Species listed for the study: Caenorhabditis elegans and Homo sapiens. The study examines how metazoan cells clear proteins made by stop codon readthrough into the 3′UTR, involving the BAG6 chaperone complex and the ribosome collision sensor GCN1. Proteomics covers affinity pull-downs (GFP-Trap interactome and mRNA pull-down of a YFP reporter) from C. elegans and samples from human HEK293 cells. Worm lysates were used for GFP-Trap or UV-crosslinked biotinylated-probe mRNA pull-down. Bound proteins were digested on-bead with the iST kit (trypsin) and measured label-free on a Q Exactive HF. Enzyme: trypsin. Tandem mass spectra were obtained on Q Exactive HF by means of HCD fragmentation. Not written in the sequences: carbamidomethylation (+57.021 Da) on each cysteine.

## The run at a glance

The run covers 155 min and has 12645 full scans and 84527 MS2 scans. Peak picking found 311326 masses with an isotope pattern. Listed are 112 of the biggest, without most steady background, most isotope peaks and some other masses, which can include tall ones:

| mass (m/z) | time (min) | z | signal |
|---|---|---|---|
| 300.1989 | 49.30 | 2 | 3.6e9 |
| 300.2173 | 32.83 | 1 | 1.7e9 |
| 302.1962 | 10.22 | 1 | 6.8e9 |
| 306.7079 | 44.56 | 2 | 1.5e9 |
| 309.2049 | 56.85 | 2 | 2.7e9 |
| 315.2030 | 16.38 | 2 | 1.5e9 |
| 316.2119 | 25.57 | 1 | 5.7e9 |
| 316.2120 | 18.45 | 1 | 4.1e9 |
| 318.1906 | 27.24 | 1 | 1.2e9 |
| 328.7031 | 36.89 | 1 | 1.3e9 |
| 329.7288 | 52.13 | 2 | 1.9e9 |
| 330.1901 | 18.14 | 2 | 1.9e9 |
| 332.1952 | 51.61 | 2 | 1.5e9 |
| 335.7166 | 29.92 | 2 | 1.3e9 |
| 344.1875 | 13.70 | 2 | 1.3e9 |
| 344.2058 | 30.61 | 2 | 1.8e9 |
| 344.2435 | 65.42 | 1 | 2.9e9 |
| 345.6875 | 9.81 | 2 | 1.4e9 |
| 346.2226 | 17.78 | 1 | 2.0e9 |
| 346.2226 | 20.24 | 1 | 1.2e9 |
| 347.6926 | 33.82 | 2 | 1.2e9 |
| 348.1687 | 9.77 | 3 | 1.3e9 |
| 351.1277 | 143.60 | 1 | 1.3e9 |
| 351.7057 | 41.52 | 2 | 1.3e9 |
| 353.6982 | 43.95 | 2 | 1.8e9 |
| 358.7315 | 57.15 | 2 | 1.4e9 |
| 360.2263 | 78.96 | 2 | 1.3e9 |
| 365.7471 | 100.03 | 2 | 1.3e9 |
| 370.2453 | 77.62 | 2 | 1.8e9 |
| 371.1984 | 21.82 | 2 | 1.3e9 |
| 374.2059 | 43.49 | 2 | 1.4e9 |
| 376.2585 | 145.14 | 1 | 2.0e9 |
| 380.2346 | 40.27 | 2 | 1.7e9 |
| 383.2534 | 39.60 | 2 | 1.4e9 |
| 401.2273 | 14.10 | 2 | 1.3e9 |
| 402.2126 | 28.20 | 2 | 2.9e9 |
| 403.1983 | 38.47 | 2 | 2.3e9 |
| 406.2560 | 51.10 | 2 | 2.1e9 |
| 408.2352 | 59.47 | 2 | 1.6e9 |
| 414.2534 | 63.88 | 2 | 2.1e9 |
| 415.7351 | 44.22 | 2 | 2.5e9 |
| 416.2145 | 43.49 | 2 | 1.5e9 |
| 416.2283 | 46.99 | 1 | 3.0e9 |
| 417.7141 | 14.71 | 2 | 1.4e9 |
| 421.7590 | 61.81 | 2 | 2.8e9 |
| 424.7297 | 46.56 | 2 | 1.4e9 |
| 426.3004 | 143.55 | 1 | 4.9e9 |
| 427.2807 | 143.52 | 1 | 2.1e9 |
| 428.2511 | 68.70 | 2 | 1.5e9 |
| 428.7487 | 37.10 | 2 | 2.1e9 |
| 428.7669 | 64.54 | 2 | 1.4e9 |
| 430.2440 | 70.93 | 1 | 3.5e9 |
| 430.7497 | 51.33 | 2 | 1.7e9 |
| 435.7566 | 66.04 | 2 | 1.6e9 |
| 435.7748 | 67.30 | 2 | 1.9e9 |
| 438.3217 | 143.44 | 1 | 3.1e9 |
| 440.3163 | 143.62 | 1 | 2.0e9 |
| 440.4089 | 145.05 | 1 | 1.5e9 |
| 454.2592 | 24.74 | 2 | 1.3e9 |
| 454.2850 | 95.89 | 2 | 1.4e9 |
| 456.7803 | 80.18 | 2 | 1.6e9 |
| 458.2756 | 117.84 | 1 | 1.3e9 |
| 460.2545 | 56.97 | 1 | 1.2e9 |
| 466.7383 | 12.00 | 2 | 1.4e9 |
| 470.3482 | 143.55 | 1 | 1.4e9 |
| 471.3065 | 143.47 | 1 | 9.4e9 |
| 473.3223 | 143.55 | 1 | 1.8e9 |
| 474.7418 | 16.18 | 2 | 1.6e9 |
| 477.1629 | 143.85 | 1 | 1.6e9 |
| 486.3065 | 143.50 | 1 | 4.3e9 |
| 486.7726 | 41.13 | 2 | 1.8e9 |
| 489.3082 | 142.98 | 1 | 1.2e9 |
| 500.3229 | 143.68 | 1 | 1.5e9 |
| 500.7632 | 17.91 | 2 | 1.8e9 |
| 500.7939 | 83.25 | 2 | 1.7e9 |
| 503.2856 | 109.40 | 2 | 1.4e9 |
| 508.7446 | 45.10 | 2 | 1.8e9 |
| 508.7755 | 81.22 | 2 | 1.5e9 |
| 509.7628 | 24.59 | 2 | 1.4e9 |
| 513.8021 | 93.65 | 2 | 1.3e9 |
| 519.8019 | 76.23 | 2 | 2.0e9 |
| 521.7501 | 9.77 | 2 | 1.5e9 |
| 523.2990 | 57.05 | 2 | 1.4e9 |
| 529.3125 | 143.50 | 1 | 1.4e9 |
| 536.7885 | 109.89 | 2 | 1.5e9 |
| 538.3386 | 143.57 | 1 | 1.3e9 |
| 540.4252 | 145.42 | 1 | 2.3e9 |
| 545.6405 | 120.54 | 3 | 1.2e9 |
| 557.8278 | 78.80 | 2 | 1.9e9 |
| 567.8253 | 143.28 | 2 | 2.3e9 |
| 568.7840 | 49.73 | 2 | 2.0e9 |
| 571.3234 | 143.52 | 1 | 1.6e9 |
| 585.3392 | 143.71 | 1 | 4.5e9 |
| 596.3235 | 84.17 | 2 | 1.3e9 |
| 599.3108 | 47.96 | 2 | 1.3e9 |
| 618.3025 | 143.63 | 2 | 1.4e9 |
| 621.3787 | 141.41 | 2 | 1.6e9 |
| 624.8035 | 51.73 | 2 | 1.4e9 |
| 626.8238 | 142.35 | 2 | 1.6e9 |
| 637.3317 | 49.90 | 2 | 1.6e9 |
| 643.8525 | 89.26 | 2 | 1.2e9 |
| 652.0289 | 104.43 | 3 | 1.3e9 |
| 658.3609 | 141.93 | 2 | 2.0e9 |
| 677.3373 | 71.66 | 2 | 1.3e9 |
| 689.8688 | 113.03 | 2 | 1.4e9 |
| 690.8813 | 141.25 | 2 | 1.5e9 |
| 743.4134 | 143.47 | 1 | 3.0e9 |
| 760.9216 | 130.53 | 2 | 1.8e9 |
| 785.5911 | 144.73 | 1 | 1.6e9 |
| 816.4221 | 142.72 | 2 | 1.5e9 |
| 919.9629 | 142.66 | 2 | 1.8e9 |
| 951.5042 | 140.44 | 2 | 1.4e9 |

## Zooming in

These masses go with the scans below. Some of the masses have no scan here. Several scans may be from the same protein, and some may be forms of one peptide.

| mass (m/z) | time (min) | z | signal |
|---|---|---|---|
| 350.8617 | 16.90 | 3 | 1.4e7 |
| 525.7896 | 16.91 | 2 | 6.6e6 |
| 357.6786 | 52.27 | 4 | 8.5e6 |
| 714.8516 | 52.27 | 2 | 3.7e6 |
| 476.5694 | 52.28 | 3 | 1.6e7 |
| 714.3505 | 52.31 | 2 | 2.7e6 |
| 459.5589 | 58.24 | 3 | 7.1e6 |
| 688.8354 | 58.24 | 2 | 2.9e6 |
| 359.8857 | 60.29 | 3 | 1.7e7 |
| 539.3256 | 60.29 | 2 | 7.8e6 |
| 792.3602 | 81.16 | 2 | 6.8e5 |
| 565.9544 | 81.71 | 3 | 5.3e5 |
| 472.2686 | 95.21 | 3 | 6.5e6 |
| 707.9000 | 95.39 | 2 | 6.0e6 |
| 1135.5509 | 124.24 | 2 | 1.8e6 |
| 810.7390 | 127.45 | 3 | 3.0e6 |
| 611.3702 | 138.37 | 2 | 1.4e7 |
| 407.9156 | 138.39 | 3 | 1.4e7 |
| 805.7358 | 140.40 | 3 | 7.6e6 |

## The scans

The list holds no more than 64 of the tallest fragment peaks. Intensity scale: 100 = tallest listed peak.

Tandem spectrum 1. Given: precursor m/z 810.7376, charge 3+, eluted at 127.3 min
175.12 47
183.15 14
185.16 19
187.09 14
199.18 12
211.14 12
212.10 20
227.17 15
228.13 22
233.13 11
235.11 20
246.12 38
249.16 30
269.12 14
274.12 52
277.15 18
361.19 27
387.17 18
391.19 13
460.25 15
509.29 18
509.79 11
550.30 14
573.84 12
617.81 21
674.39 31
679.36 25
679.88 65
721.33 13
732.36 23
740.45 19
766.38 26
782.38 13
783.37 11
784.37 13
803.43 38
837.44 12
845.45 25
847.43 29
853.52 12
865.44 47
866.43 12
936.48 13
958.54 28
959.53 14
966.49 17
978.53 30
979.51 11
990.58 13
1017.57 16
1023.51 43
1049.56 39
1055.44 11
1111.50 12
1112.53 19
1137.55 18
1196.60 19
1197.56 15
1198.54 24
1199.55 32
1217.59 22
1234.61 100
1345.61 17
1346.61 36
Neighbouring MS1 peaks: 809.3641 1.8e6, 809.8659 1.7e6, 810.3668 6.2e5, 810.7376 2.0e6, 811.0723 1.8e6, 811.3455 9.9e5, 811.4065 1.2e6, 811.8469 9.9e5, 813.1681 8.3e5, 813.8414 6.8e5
Suggested sequence: LADLHESVLAM[+15.9949]PNGYETLVGER - 99%
Source protein: Iron-sulfur clusters transporter ABCB7, mitochondrial (abtm-1, G4SRS5)
What each peak is: 175.12 y1; 212.10 int(PN); 269.12 int(PNG); 361.19 y3; 460.25 y4; 550.30 b5; 617.81 y11²⁺; 674.39 y6; 766.38 b7; 803.43 y7; 837.44 a8; 847.43 b8-H2O; 865.44 b8; 966.49 y8; 978.53 b9; 1023.51 y9; 1049.56 b10; 1137.55 y10; 1196.60 b11; 1217.59 y11-NH3; 1234.61 y11

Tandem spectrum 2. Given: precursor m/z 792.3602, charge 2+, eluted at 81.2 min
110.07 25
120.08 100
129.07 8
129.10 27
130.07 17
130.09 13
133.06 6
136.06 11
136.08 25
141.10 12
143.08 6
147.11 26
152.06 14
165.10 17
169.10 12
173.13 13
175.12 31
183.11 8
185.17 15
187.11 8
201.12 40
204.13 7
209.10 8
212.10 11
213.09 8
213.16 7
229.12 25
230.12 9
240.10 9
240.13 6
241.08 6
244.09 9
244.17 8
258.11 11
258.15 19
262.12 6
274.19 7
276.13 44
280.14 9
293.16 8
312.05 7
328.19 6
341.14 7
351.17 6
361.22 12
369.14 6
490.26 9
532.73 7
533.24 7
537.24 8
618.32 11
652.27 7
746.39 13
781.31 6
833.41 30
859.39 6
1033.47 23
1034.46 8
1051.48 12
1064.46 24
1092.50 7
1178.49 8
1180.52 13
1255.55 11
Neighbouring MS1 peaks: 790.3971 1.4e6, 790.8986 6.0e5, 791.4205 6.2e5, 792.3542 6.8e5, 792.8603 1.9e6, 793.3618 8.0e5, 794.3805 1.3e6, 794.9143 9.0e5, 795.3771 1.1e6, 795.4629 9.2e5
Suggested sequence: GAFQEW[+31.9898]SQQESVR - 90%
Source protein: 2-hydroxyacyl-CoA lyase (hacl-1, Q17474)
What each peak is: 120.08 immonium F; 129.07 b2; 175.12 y1; 274.19 y2; 276.13 b3; 361.22 y3; 490.26 y4; 533.24 b5; 618.32 y5; 746.39 y6; 833.41 y7; 1033.47 y8-H2O; 1034.46 y8-NH3; 1051.48 y8; 1180.52 y9

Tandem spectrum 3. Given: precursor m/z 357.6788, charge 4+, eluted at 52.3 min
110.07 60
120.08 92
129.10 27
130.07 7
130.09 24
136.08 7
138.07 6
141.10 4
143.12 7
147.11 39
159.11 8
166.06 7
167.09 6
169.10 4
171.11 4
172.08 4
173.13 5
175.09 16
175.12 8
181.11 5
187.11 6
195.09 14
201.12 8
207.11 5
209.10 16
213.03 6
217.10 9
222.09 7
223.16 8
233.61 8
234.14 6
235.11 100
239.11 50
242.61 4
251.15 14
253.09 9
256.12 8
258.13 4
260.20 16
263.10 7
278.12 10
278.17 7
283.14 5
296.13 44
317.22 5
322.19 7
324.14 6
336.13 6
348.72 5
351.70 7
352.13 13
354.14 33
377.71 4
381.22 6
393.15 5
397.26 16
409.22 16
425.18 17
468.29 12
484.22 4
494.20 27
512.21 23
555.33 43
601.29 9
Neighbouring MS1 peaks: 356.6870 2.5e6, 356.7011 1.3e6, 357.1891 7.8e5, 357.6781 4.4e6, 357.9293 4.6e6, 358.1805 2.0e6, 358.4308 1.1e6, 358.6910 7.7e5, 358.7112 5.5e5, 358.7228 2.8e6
Suggested sequence: THDASVDFSAHLK - 99%
Source protein: Nucleoside hydrolase (Y43F8C.13, Q9XWN7)
What each peak is: 110.07 immonium H; 120.08 immonium F; 129.10 y1-H2O; 130.09 y1-NH3; 147.11 y1; 159.11 int(SV-CO); 169.10 int(SV-H2O); 181.11 int(AH-CO); 187.11 int(SV); 207.11 int(FS-CO); 209.10 int(AH); 217.10 int(FS-H2O); 223.16 int(HL-CO); 235.11 int(FS); 239.11 b2; 251.15 int(HL); 253.09 int(HD); 260.20 y2; 263.10 int(DF); 278.12 int(SAH-H2O); 278.17 y5²⁺; 296.13 int(SAH); 322.19 int(AHL); 336.13 b3-H2O; 351.70 y6²⁺; 354.14 b3; 397.26 y3; 409.22 int(SAHL); 425.18 b4; 468.29 y4; 484.22 a5; 494.20 b5-H2O; 512.21 b5; 555.33 y5

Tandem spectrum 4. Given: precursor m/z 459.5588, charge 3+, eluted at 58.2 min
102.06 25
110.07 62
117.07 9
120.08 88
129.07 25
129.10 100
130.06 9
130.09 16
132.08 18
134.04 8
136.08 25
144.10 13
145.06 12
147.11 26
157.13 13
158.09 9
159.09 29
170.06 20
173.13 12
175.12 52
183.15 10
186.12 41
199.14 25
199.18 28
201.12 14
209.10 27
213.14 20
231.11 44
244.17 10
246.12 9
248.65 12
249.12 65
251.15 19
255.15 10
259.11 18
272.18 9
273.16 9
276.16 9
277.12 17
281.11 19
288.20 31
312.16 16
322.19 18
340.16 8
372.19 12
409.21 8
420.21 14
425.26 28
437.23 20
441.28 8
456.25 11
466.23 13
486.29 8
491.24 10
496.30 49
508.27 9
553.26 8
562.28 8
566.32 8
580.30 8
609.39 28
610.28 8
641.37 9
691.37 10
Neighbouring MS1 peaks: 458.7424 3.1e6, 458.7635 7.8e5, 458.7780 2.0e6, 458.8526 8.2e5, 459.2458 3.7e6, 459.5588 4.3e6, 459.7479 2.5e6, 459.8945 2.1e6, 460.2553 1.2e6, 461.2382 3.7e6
Suggested sequence: WLHAATSGSGKFD - 99%
Source protein: Nucleoside hydrolase (Y43F8C.13, Q9XWN7)
What each peak is: 110.07 immonium H; 120.08 immonium F; 134.04 y1; 159.09 immonium W; 255.15 int(SGK-H2O); 272.18 a2; 273.16 int(SGK); 281.11 y2; 322.19 int(LHA); 409.21 y3; 437.23 b3; 466.23 y4; 508.27 b4; 553.26 y5; 610.28 y6

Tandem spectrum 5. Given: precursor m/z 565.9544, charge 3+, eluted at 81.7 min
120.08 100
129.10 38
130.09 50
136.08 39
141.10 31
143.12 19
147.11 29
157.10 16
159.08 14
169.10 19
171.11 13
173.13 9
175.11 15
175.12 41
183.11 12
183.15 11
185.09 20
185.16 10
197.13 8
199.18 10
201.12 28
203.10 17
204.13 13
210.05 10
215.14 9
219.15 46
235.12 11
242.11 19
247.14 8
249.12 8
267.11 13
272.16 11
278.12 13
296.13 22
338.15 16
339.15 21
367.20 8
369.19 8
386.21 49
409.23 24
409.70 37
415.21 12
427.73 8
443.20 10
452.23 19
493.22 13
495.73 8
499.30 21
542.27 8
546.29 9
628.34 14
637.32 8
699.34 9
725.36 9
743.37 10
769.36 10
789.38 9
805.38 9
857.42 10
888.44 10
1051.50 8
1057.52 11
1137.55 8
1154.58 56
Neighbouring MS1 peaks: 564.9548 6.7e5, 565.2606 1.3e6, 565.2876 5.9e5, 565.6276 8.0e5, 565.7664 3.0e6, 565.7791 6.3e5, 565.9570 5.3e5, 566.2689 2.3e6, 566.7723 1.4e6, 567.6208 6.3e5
Suggested sequence: VFSAHPSLNDELPNR - 99%
Source protein: a variant or close relative of Flavin-containing monooxygenase (fmo-1, G5EDP6)
What each peak is: 120.08 immonium F; 175.12 y1; 219.15 a2; 247.14 b2; 278.12 int(SAH-H2O); 296.13 int(SAH); 369.19 y3-NH3; 386.21 y3; 443.20 int(FSAH); 499.30 y4; 542.27 b5; 628.34 y5; 637.32 y11-H2O²⁺; 725.36 y13²⁺; 743.37 y6; 857.42 y7; 1051.50 b10-NH3; 1057.52 y9; 1137.55 y10-NH3; 1154.58 y10

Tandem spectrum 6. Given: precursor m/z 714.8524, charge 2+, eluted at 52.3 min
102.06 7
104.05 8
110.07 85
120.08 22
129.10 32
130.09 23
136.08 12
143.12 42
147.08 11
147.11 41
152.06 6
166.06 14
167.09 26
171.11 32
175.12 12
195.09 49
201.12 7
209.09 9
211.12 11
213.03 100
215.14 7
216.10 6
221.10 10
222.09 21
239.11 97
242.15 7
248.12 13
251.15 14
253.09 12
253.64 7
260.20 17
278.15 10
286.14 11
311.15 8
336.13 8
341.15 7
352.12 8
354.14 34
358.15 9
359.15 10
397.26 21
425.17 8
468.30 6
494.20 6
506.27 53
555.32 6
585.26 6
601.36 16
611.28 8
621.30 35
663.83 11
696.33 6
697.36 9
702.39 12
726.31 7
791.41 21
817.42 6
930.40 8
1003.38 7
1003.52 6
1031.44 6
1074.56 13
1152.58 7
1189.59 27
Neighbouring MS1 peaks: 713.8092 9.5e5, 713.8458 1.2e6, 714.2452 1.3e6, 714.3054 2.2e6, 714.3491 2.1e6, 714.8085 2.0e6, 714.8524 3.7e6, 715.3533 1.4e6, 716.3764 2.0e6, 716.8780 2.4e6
Suggested sequence: THDASVDFSAHLK picked at isotope +1 - 99%
Source protein: Nucleoside hydrolase (Y43F8C.13, Q9XWN7)
What each peak is: 110.07 immonium H; 120.08 immonium F; 129.10 y1-H2O; 130.09 y1-NH3; 147.11 y1; 211.12 a2; 221.10 b2-H2O; 239.11 b2; 251.15 int(HL); 253.09 int(HD); 260.20 y2; 336.13 b3-H2O; 354.14 b3; 397.26 y3; 468.30 y4; 494.20 b5-H2O; 555.32 y5; 611.28 b6; 663.83 y12²⁺; 702.39 y6; 726.31 b7; 817.42 y7; 1003.52 y9; 1031.44 b10; 1074.56 y10; 1189.59 y11

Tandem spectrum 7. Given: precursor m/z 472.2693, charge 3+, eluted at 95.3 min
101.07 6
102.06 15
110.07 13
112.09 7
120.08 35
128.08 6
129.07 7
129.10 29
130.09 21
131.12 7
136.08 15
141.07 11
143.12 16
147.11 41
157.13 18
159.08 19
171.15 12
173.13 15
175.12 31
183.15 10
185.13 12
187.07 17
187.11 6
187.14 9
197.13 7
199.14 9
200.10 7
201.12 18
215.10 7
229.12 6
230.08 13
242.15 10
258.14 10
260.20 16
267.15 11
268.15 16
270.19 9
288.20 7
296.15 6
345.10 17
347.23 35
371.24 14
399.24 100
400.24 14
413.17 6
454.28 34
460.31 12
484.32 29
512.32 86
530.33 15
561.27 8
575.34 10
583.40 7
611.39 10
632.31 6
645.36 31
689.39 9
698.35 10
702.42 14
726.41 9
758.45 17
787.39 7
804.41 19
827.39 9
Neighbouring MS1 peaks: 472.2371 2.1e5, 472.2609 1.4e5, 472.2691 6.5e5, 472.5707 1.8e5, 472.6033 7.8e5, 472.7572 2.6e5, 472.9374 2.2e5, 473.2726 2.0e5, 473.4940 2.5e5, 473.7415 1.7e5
Suggested sequence: RLEIVDNDISLK - 99%
Source protein: Iron-sulfur clusters transporter ABCB7, mitochondrial (abtm-1, G4SRS5)
What each peak is: 102.06 immonium E; 112.09 immonium R-NH3; 129.10 y1-H2O; 130.09 y1-NH3; 147.11 y1; 260.20 y2; 270.19 b2; 345.10 int(DND); 347.23 y3; 371.24 a3; 399.24 b3; 460.31 y4; 484.32 a4; 512.32 b4; 575.34 y5; 611.39 b5; 689.39 y6; 726.41 b6; 787.39 y7-NH3; 804.41 y7

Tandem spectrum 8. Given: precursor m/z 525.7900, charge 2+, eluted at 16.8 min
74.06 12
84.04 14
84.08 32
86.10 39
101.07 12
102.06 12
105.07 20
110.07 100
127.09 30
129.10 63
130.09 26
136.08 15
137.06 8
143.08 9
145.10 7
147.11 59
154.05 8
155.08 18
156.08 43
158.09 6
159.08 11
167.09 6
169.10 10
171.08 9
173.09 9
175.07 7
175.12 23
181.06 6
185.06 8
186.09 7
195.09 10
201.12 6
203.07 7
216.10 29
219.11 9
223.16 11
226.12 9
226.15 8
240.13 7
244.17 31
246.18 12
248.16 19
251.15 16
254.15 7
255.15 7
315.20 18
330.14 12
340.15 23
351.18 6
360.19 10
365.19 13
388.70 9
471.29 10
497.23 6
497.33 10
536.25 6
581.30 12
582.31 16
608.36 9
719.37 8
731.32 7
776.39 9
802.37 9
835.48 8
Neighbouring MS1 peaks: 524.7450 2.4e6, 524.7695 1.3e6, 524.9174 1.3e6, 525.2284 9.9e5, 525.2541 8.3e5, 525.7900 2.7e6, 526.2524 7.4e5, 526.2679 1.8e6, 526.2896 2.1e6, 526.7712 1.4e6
Suggested sequence: SQNIHGVAPK - 99%
Source protein: Iron-sulfur clusters transporter ABCB7, mitochondrial (abtm-1, G4SRS5)
What each peak is: 84.04 immonium Q-NH3; 84.08 immonium K-NH3; 86.10 immonium L/I; 101.07 immonium Q; 110.07 immonium H; 129.10 y1-H2O; 130.09 y1-NH3; 147.11 y1; 216.10 b2; 226.15 y2-H2O; 244.17 y2; 315.20 y3; 330.14 b3; 365.19 int(NIH); 471.29 y5; 608.36 y6; 835.48 y8

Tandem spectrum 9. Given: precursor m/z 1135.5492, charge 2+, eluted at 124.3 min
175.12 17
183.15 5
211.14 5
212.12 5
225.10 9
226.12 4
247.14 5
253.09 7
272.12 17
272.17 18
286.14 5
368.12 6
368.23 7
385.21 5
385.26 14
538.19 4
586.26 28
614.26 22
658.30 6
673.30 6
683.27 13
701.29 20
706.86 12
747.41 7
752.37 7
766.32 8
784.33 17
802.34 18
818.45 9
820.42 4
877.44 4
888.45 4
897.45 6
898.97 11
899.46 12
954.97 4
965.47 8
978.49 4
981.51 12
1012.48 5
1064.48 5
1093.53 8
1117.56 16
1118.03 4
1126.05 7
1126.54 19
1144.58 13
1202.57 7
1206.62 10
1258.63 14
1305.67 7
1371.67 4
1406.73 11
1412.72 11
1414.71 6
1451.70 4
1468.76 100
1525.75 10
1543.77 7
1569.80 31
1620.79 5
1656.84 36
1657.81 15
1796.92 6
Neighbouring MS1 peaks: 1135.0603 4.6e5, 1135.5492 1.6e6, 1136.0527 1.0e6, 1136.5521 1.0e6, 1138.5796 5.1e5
Suggested sequence: FVDDHSTPLNYYAAYQPIR - 99%
Source protein: 2-hydroxyacyl-CoA lyase (hacl-1, Q17474)
What each peak is: 175.12 y1; 183.15 int(PL-CO); 211.14 int(PL); 225.10 int(HS); 226.12 int(QP); 247.14 b2; 253.09 int(DH); 286.14 int(STP); 368.12 int(DDH); 368.23 y3-NH3; 385.26 y3; 586.26 a5; 614.26 b5; 673.30 a6; 683.27 b6-H2O; 701.29 b6; 747.41 y6; 784.33 b7-H2O; 802.34 b7; 818.45 y7; 820.42 y14-NH3²⁺; 888.45 y15-H2O²⁺; 897.45 y15²⁺; 954.97 y16²⁺; 981.51 y8; 1012.48 b9; 1144.58 y9; 1258.63 y10; 1468.76 y12; 1569.80 y13; 1656.84 y14

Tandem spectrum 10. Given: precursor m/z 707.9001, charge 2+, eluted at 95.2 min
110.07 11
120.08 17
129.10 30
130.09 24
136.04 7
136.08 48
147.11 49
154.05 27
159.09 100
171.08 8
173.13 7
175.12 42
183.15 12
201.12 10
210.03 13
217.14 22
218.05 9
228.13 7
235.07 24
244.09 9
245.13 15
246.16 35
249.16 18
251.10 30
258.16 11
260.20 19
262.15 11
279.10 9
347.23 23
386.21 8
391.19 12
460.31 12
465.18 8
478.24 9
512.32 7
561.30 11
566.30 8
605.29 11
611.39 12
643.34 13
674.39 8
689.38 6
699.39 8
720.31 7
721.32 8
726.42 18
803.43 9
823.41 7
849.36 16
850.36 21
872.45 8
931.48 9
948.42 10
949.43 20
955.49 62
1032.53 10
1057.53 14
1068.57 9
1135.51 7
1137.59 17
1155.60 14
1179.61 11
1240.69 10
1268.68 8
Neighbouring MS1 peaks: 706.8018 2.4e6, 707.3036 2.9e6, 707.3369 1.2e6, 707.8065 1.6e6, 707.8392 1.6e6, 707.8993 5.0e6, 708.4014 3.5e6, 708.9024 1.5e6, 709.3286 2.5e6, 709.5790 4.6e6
Same neutral mass as scan 7, in a different charge state and at about the same time. The peaks in common include that scan's b4, b5, b6, y1, y2, y3, y4 and y6.
Suggested sequence: RLEIVDNDISLK - 99%
Source protein: Iron-sulfur clusters transporter ABCB7, mitochondrial (abtm-1, G4SRS5)
What each peak is: 129.10 y1-H2O; 130.09 y1-NH3; 147.11 y1; 260.20 y2; 347.23 y3; 460.31 y4; 478.24 b8²⁺; 512.32 b4; 611.39 b5; 689.38 y6; 699.39 parent-NH3²⁺; 726.42 b6; 955.49 b8; 1068.57 b9; 1137.59 b10-H2O; 1155.60 b10; 1240.69 y11-H2O; 1268.68 b11
Likely co-fragmented peptide: DYWVEDVDESR, 2+, precursor 706.80. Ions: 175.12 y1; 262.15 y2; 279.10 b2; 391.19 y3; 465.18 b3; 605.29 y5; 720.31 y6; 849.36 y7; 948.42 y8

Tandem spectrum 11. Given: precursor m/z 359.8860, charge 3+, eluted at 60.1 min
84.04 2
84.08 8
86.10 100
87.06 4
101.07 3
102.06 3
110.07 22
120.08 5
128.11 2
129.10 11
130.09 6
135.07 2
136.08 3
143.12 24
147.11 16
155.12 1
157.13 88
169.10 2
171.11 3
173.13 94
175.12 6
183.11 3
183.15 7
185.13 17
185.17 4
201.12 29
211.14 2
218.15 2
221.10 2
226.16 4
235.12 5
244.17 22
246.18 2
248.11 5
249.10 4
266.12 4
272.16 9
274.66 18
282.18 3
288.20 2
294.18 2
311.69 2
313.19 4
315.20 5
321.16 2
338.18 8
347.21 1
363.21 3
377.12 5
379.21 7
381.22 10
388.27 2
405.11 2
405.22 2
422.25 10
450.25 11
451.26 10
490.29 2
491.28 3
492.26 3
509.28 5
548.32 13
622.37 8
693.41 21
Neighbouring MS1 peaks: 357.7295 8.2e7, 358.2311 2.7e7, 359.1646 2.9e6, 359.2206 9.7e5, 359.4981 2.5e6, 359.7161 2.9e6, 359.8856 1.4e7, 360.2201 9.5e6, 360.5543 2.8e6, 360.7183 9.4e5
Suggested sequence: AISLALQHPK - 99%
Source protein: Nucleoside hydrolase (Y43F8C.13, Q9XWN7)
What each peak is: 84.04 immonium Q-NH3; 84.08 immonium K-NH3; 86.10 immonium L/I; 101.07 immonium Q; 110.07 immonium H; 129.10 y1-H2O; 130.09 y1-NH3; 147.11 y1; 157.13 a2; 173.13 int(IS-CO); 183.11 int(IS-H2O); 185.13 b2; 201.12 int(IS); 226.16 y2-H2O; 235.12 int(HP); 244.17 y2; 266.12 int(QH); 272.16 b3; 311.69 y5²⁺; 313.19 int(ALQ); 347.21 y6²⁺; 363.21 y3-H2O; 379.21 int(LQH); 381.22 y3; 450.25 int(ALQH); 491.28 y4-H2O; 492.26 y4-NH3; 509.28 y4; 622.37 y5; 693.41 y6

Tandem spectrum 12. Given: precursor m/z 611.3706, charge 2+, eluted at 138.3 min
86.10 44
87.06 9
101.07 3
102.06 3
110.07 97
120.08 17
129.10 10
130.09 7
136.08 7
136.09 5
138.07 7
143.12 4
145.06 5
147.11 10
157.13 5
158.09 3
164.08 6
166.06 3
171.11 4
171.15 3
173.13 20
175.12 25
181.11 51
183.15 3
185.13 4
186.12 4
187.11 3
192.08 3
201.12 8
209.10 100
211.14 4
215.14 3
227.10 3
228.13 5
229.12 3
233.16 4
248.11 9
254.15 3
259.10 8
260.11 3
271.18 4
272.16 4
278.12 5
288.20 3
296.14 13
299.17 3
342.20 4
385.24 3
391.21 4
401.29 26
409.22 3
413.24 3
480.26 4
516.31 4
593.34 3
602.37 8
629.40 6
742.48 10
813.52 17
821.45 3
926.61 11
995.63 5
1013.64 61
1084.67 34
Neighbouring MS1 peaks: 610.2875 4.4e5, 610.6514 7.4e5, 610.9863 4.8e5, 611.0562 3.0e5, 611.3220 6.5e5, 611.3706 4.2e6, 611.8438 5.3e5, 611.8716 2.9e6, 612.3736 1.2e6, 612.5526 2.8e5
Suggested sequence: HASLALIDILR - 99%
Source protein: Nucleoside hydrolase (Y43F8C.13, Q9XWN7)
What each peak is: 86.10 immonium L/I; 110.07 immonium H; 157.13 int(LA-CO); 158.09 y1-NH3; 173.13 int(SL-CO); 175.12 y1; 181.11 a2; 185.13 int(LA); 201.12 int(SL); 209.10 b2; 229.12 int(ID); 254.15 int(ASL-H2O); 271.18 y2-NH3; 272.16 int(ASL); 278.12 b3-H2O; 288.20 y2; 296.14 b3; 342.20 int(LID); 385.24 int(SLAL); 391.21 b4-H2O; 401.29 y3; 409.22 b4; 413.24 int(ALID); 480.26 b5; 516.31 y4; 593.34 b6; 602.37 parent-H2O²⁺; 629.40 y5; 742.48 y6; 813.52 y7; 821.45 b8; 926.61 y8; 995.63 y9-H2O; 1013.64 y9; 1084.67 y10

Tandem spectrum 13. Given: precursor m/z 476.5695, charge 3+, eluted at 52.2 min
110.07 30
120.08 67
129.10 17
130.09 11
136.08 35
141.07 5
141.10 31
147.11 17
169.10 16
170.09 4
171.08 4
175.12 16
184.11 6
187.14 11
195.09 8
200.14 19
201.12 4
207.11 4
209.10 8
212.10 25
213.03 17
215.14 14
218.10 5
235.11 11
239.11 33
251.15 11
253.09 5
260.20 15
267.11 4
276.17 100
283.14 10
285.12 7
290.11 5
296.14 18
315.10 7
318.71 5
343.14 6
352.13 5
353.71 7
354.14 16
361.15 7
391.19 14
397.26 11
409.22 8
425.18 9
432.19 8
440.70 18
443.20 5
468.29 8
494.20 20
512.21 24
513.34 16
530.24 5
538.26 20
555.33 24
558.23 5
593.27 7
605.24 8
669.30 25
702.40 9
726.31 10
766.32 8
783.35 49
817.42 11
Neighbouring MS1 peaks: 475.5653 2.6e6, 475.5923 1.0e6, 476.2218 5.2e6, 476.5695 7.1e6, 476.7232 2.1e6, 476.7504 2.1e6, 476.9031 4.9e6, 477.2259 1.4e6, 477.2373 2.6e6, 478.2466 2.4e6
Same neutral mass as scan 3, in a different charge state and at about the same time. The peaks in common include scan 3's b3, b4, b5, y1, y2, y3, y4 and y5.
Suggested sequence: THDASVDFSAHLK - 99%
Source protein: Nucleoside hydrolase (Y43F8C.13, Q9XWN7)
What each peak is: 110.07 immonium H; 120.08 immonium F; 129.10 y1-H2O; 130.09 y1-NH3; 147.11 y1; 239.11 b2; 260.20 y2; 296.14 int(SAH); 354.14 b3; 397.26 y3; 409.22 y7²⁺; 425.18 b4; 443.20 int(FSAH); 468.29 y4; 494.20 b5-H2O; 512.21 b5; 555.33 y5; 593.27 b6-H2O; 702.40 y6; 726.31 b7; 817.42 y7

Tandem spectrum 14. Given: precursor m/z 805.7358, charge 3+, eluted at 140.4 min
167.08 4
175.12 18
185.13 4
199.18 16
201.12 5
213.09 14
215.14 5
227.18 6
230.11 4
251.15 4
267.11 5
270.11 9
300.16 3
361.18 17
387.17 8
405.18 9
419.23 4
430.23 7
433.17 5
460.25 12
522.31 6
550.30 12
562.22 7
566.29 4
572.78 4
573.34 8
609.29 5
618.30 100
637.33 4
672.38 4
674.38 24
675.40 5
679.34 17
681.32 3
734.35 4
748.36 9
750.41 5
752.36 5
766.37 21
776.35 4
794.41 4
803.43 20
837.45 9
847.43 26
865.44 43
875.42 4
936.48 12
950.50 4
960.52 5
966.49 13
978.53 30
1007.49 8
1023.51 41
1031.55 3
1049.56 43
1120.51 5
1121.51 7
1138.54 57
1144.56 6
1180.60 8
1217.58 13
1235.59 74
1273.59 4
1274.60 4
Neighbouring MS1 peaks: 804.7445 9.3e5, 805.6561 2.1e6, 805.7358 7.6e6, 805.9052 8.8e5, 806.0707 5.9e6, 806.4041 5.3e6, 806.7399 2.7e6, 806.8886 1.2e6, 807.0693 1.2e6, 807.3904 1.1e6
Compared with scan 1, the neutral mass is about 15.01 Da lighter. Shared peaks include that scan's b10, y1, y3, y4, y6, y7, y8 and y9.
Suggested sequence: LADLHESVLAMPN[+0.9840]GYETLVGER - 99%
Source protein: Iron-sulfur clusters transporter ABCB7, mitochondrial (abtm-1, G4SRS5)
What each peak is: 175.12 y1; 185.13 b2; 213.09 int(PN[+0.9840]); 215.14 int(TL); 251.15 int(LH); 267.11 int(HE); 270.11 int(PN[+0.9840]G); 300.16 b3; 361.18 y3; 460.25 y4; 522.31 a5; 550.30 b5; 562.22 int(PN[+0.9840]GYE); 609.29 y11-H2O²⁺; 618.30 y11²⁺; 674.38 y6; 679.34 b6; 748.36 b7-H2O; 766.37 b7; 803.43 y7; 837.45 a8; 847.43 b8-H2O; 865.44 b8; 960.52 b9-H2O; 966.49 y8; 978.53 b9; 1023.51 y9; 1031.55 b10-H2O; 1049.56 b10; 1121.51 y10-NH3; 1138.54 y10; 1180.60 b11; 1217.58 y11-H2O; 1235.59 y11

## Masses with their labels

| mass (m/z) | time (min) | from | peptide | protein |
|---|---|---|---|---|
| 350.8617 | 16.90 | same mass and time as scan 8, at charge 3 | SQNIHGVAPK | abtm-1 |
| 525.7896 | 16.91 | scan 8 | SQNIHGVAPK | abtm-1 |
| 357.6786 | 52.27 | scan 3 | THDASVDFSAHLK | Y43F8C.13 |
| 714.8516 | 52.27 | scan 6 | THDASVDFSAHLK picked at isotope +1 | Y43F8C.13 |
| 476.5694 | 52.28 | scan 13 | THDASVDFSAHLK | Y43F8C.13 |
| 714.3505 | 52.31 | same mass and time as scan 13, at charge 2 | THDASVDFSAHLK | Y43F8C.13 |
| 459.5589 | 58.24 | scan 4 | WLHAATSGSGKFD | Y43F8C.13 |
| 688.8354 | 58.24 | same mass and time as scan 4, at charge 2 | WLHAATSGSGKFD | Y43F8C.13 |
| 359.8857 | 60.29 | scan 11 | AISLALQHPK | Y43F8C.13 |
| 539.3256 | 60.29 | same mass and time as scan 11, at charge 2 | AISLALQHPK | Y43F8C.13 |
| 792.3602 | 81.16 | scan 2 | GAFQEW[+31.9898]SQQESVR | hacl-1 |
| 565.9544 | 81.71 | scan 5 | VFSAHPSLNDELPNR | a variant or close relative of fmo-1 |
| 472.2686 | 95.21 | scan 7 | RLEIVDNDISLK | abtm-1 |
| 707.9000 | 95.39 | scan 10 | RLEIVDNDISLK | abtm-1 |
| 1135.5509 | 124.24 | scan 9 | FVDDHSTPLNYYAAYQPIR | hacl-1 |
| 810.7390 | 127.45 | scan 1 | LADLHESVLAM[+15.9949]PNGYETLVGER | abtm-1 |
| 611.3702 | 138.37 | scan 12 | HASLALIDILR | Y43F8C.13 |
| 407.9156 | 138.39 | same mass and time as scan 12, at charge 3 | HASLALIDILR | Y43F8C.13 |
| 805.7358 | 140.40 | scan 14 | LADLHESVLAMPN[+0.9840]GYETLVGER | abtm-1 |

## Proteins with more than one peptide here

- Scans 1, 7, 8, 10 and 14: 3 peptides of Iron-sulfur clusters transporter ABCB7, mitochondrial (abtm-1, G4SRS5). These scans cover residues 425-436, 547-568 and 669-678 of its 704 residues.
- Scans 2 and 9: 2 peptides of 2-hydroxyacyl-CoA lyase (hacl-1, Q17474). These scans cover residues 178-190 and 424-442 of its 634 residues.
- Scans 3, 4, 6, 11, 12 and 13: 4 peptides of Nucleoside hydrolase (Y43F8C.13, Q9XWN7). These scans cover residues 21-30, 113-123, 211-223 and 326-338 of its 338 residues.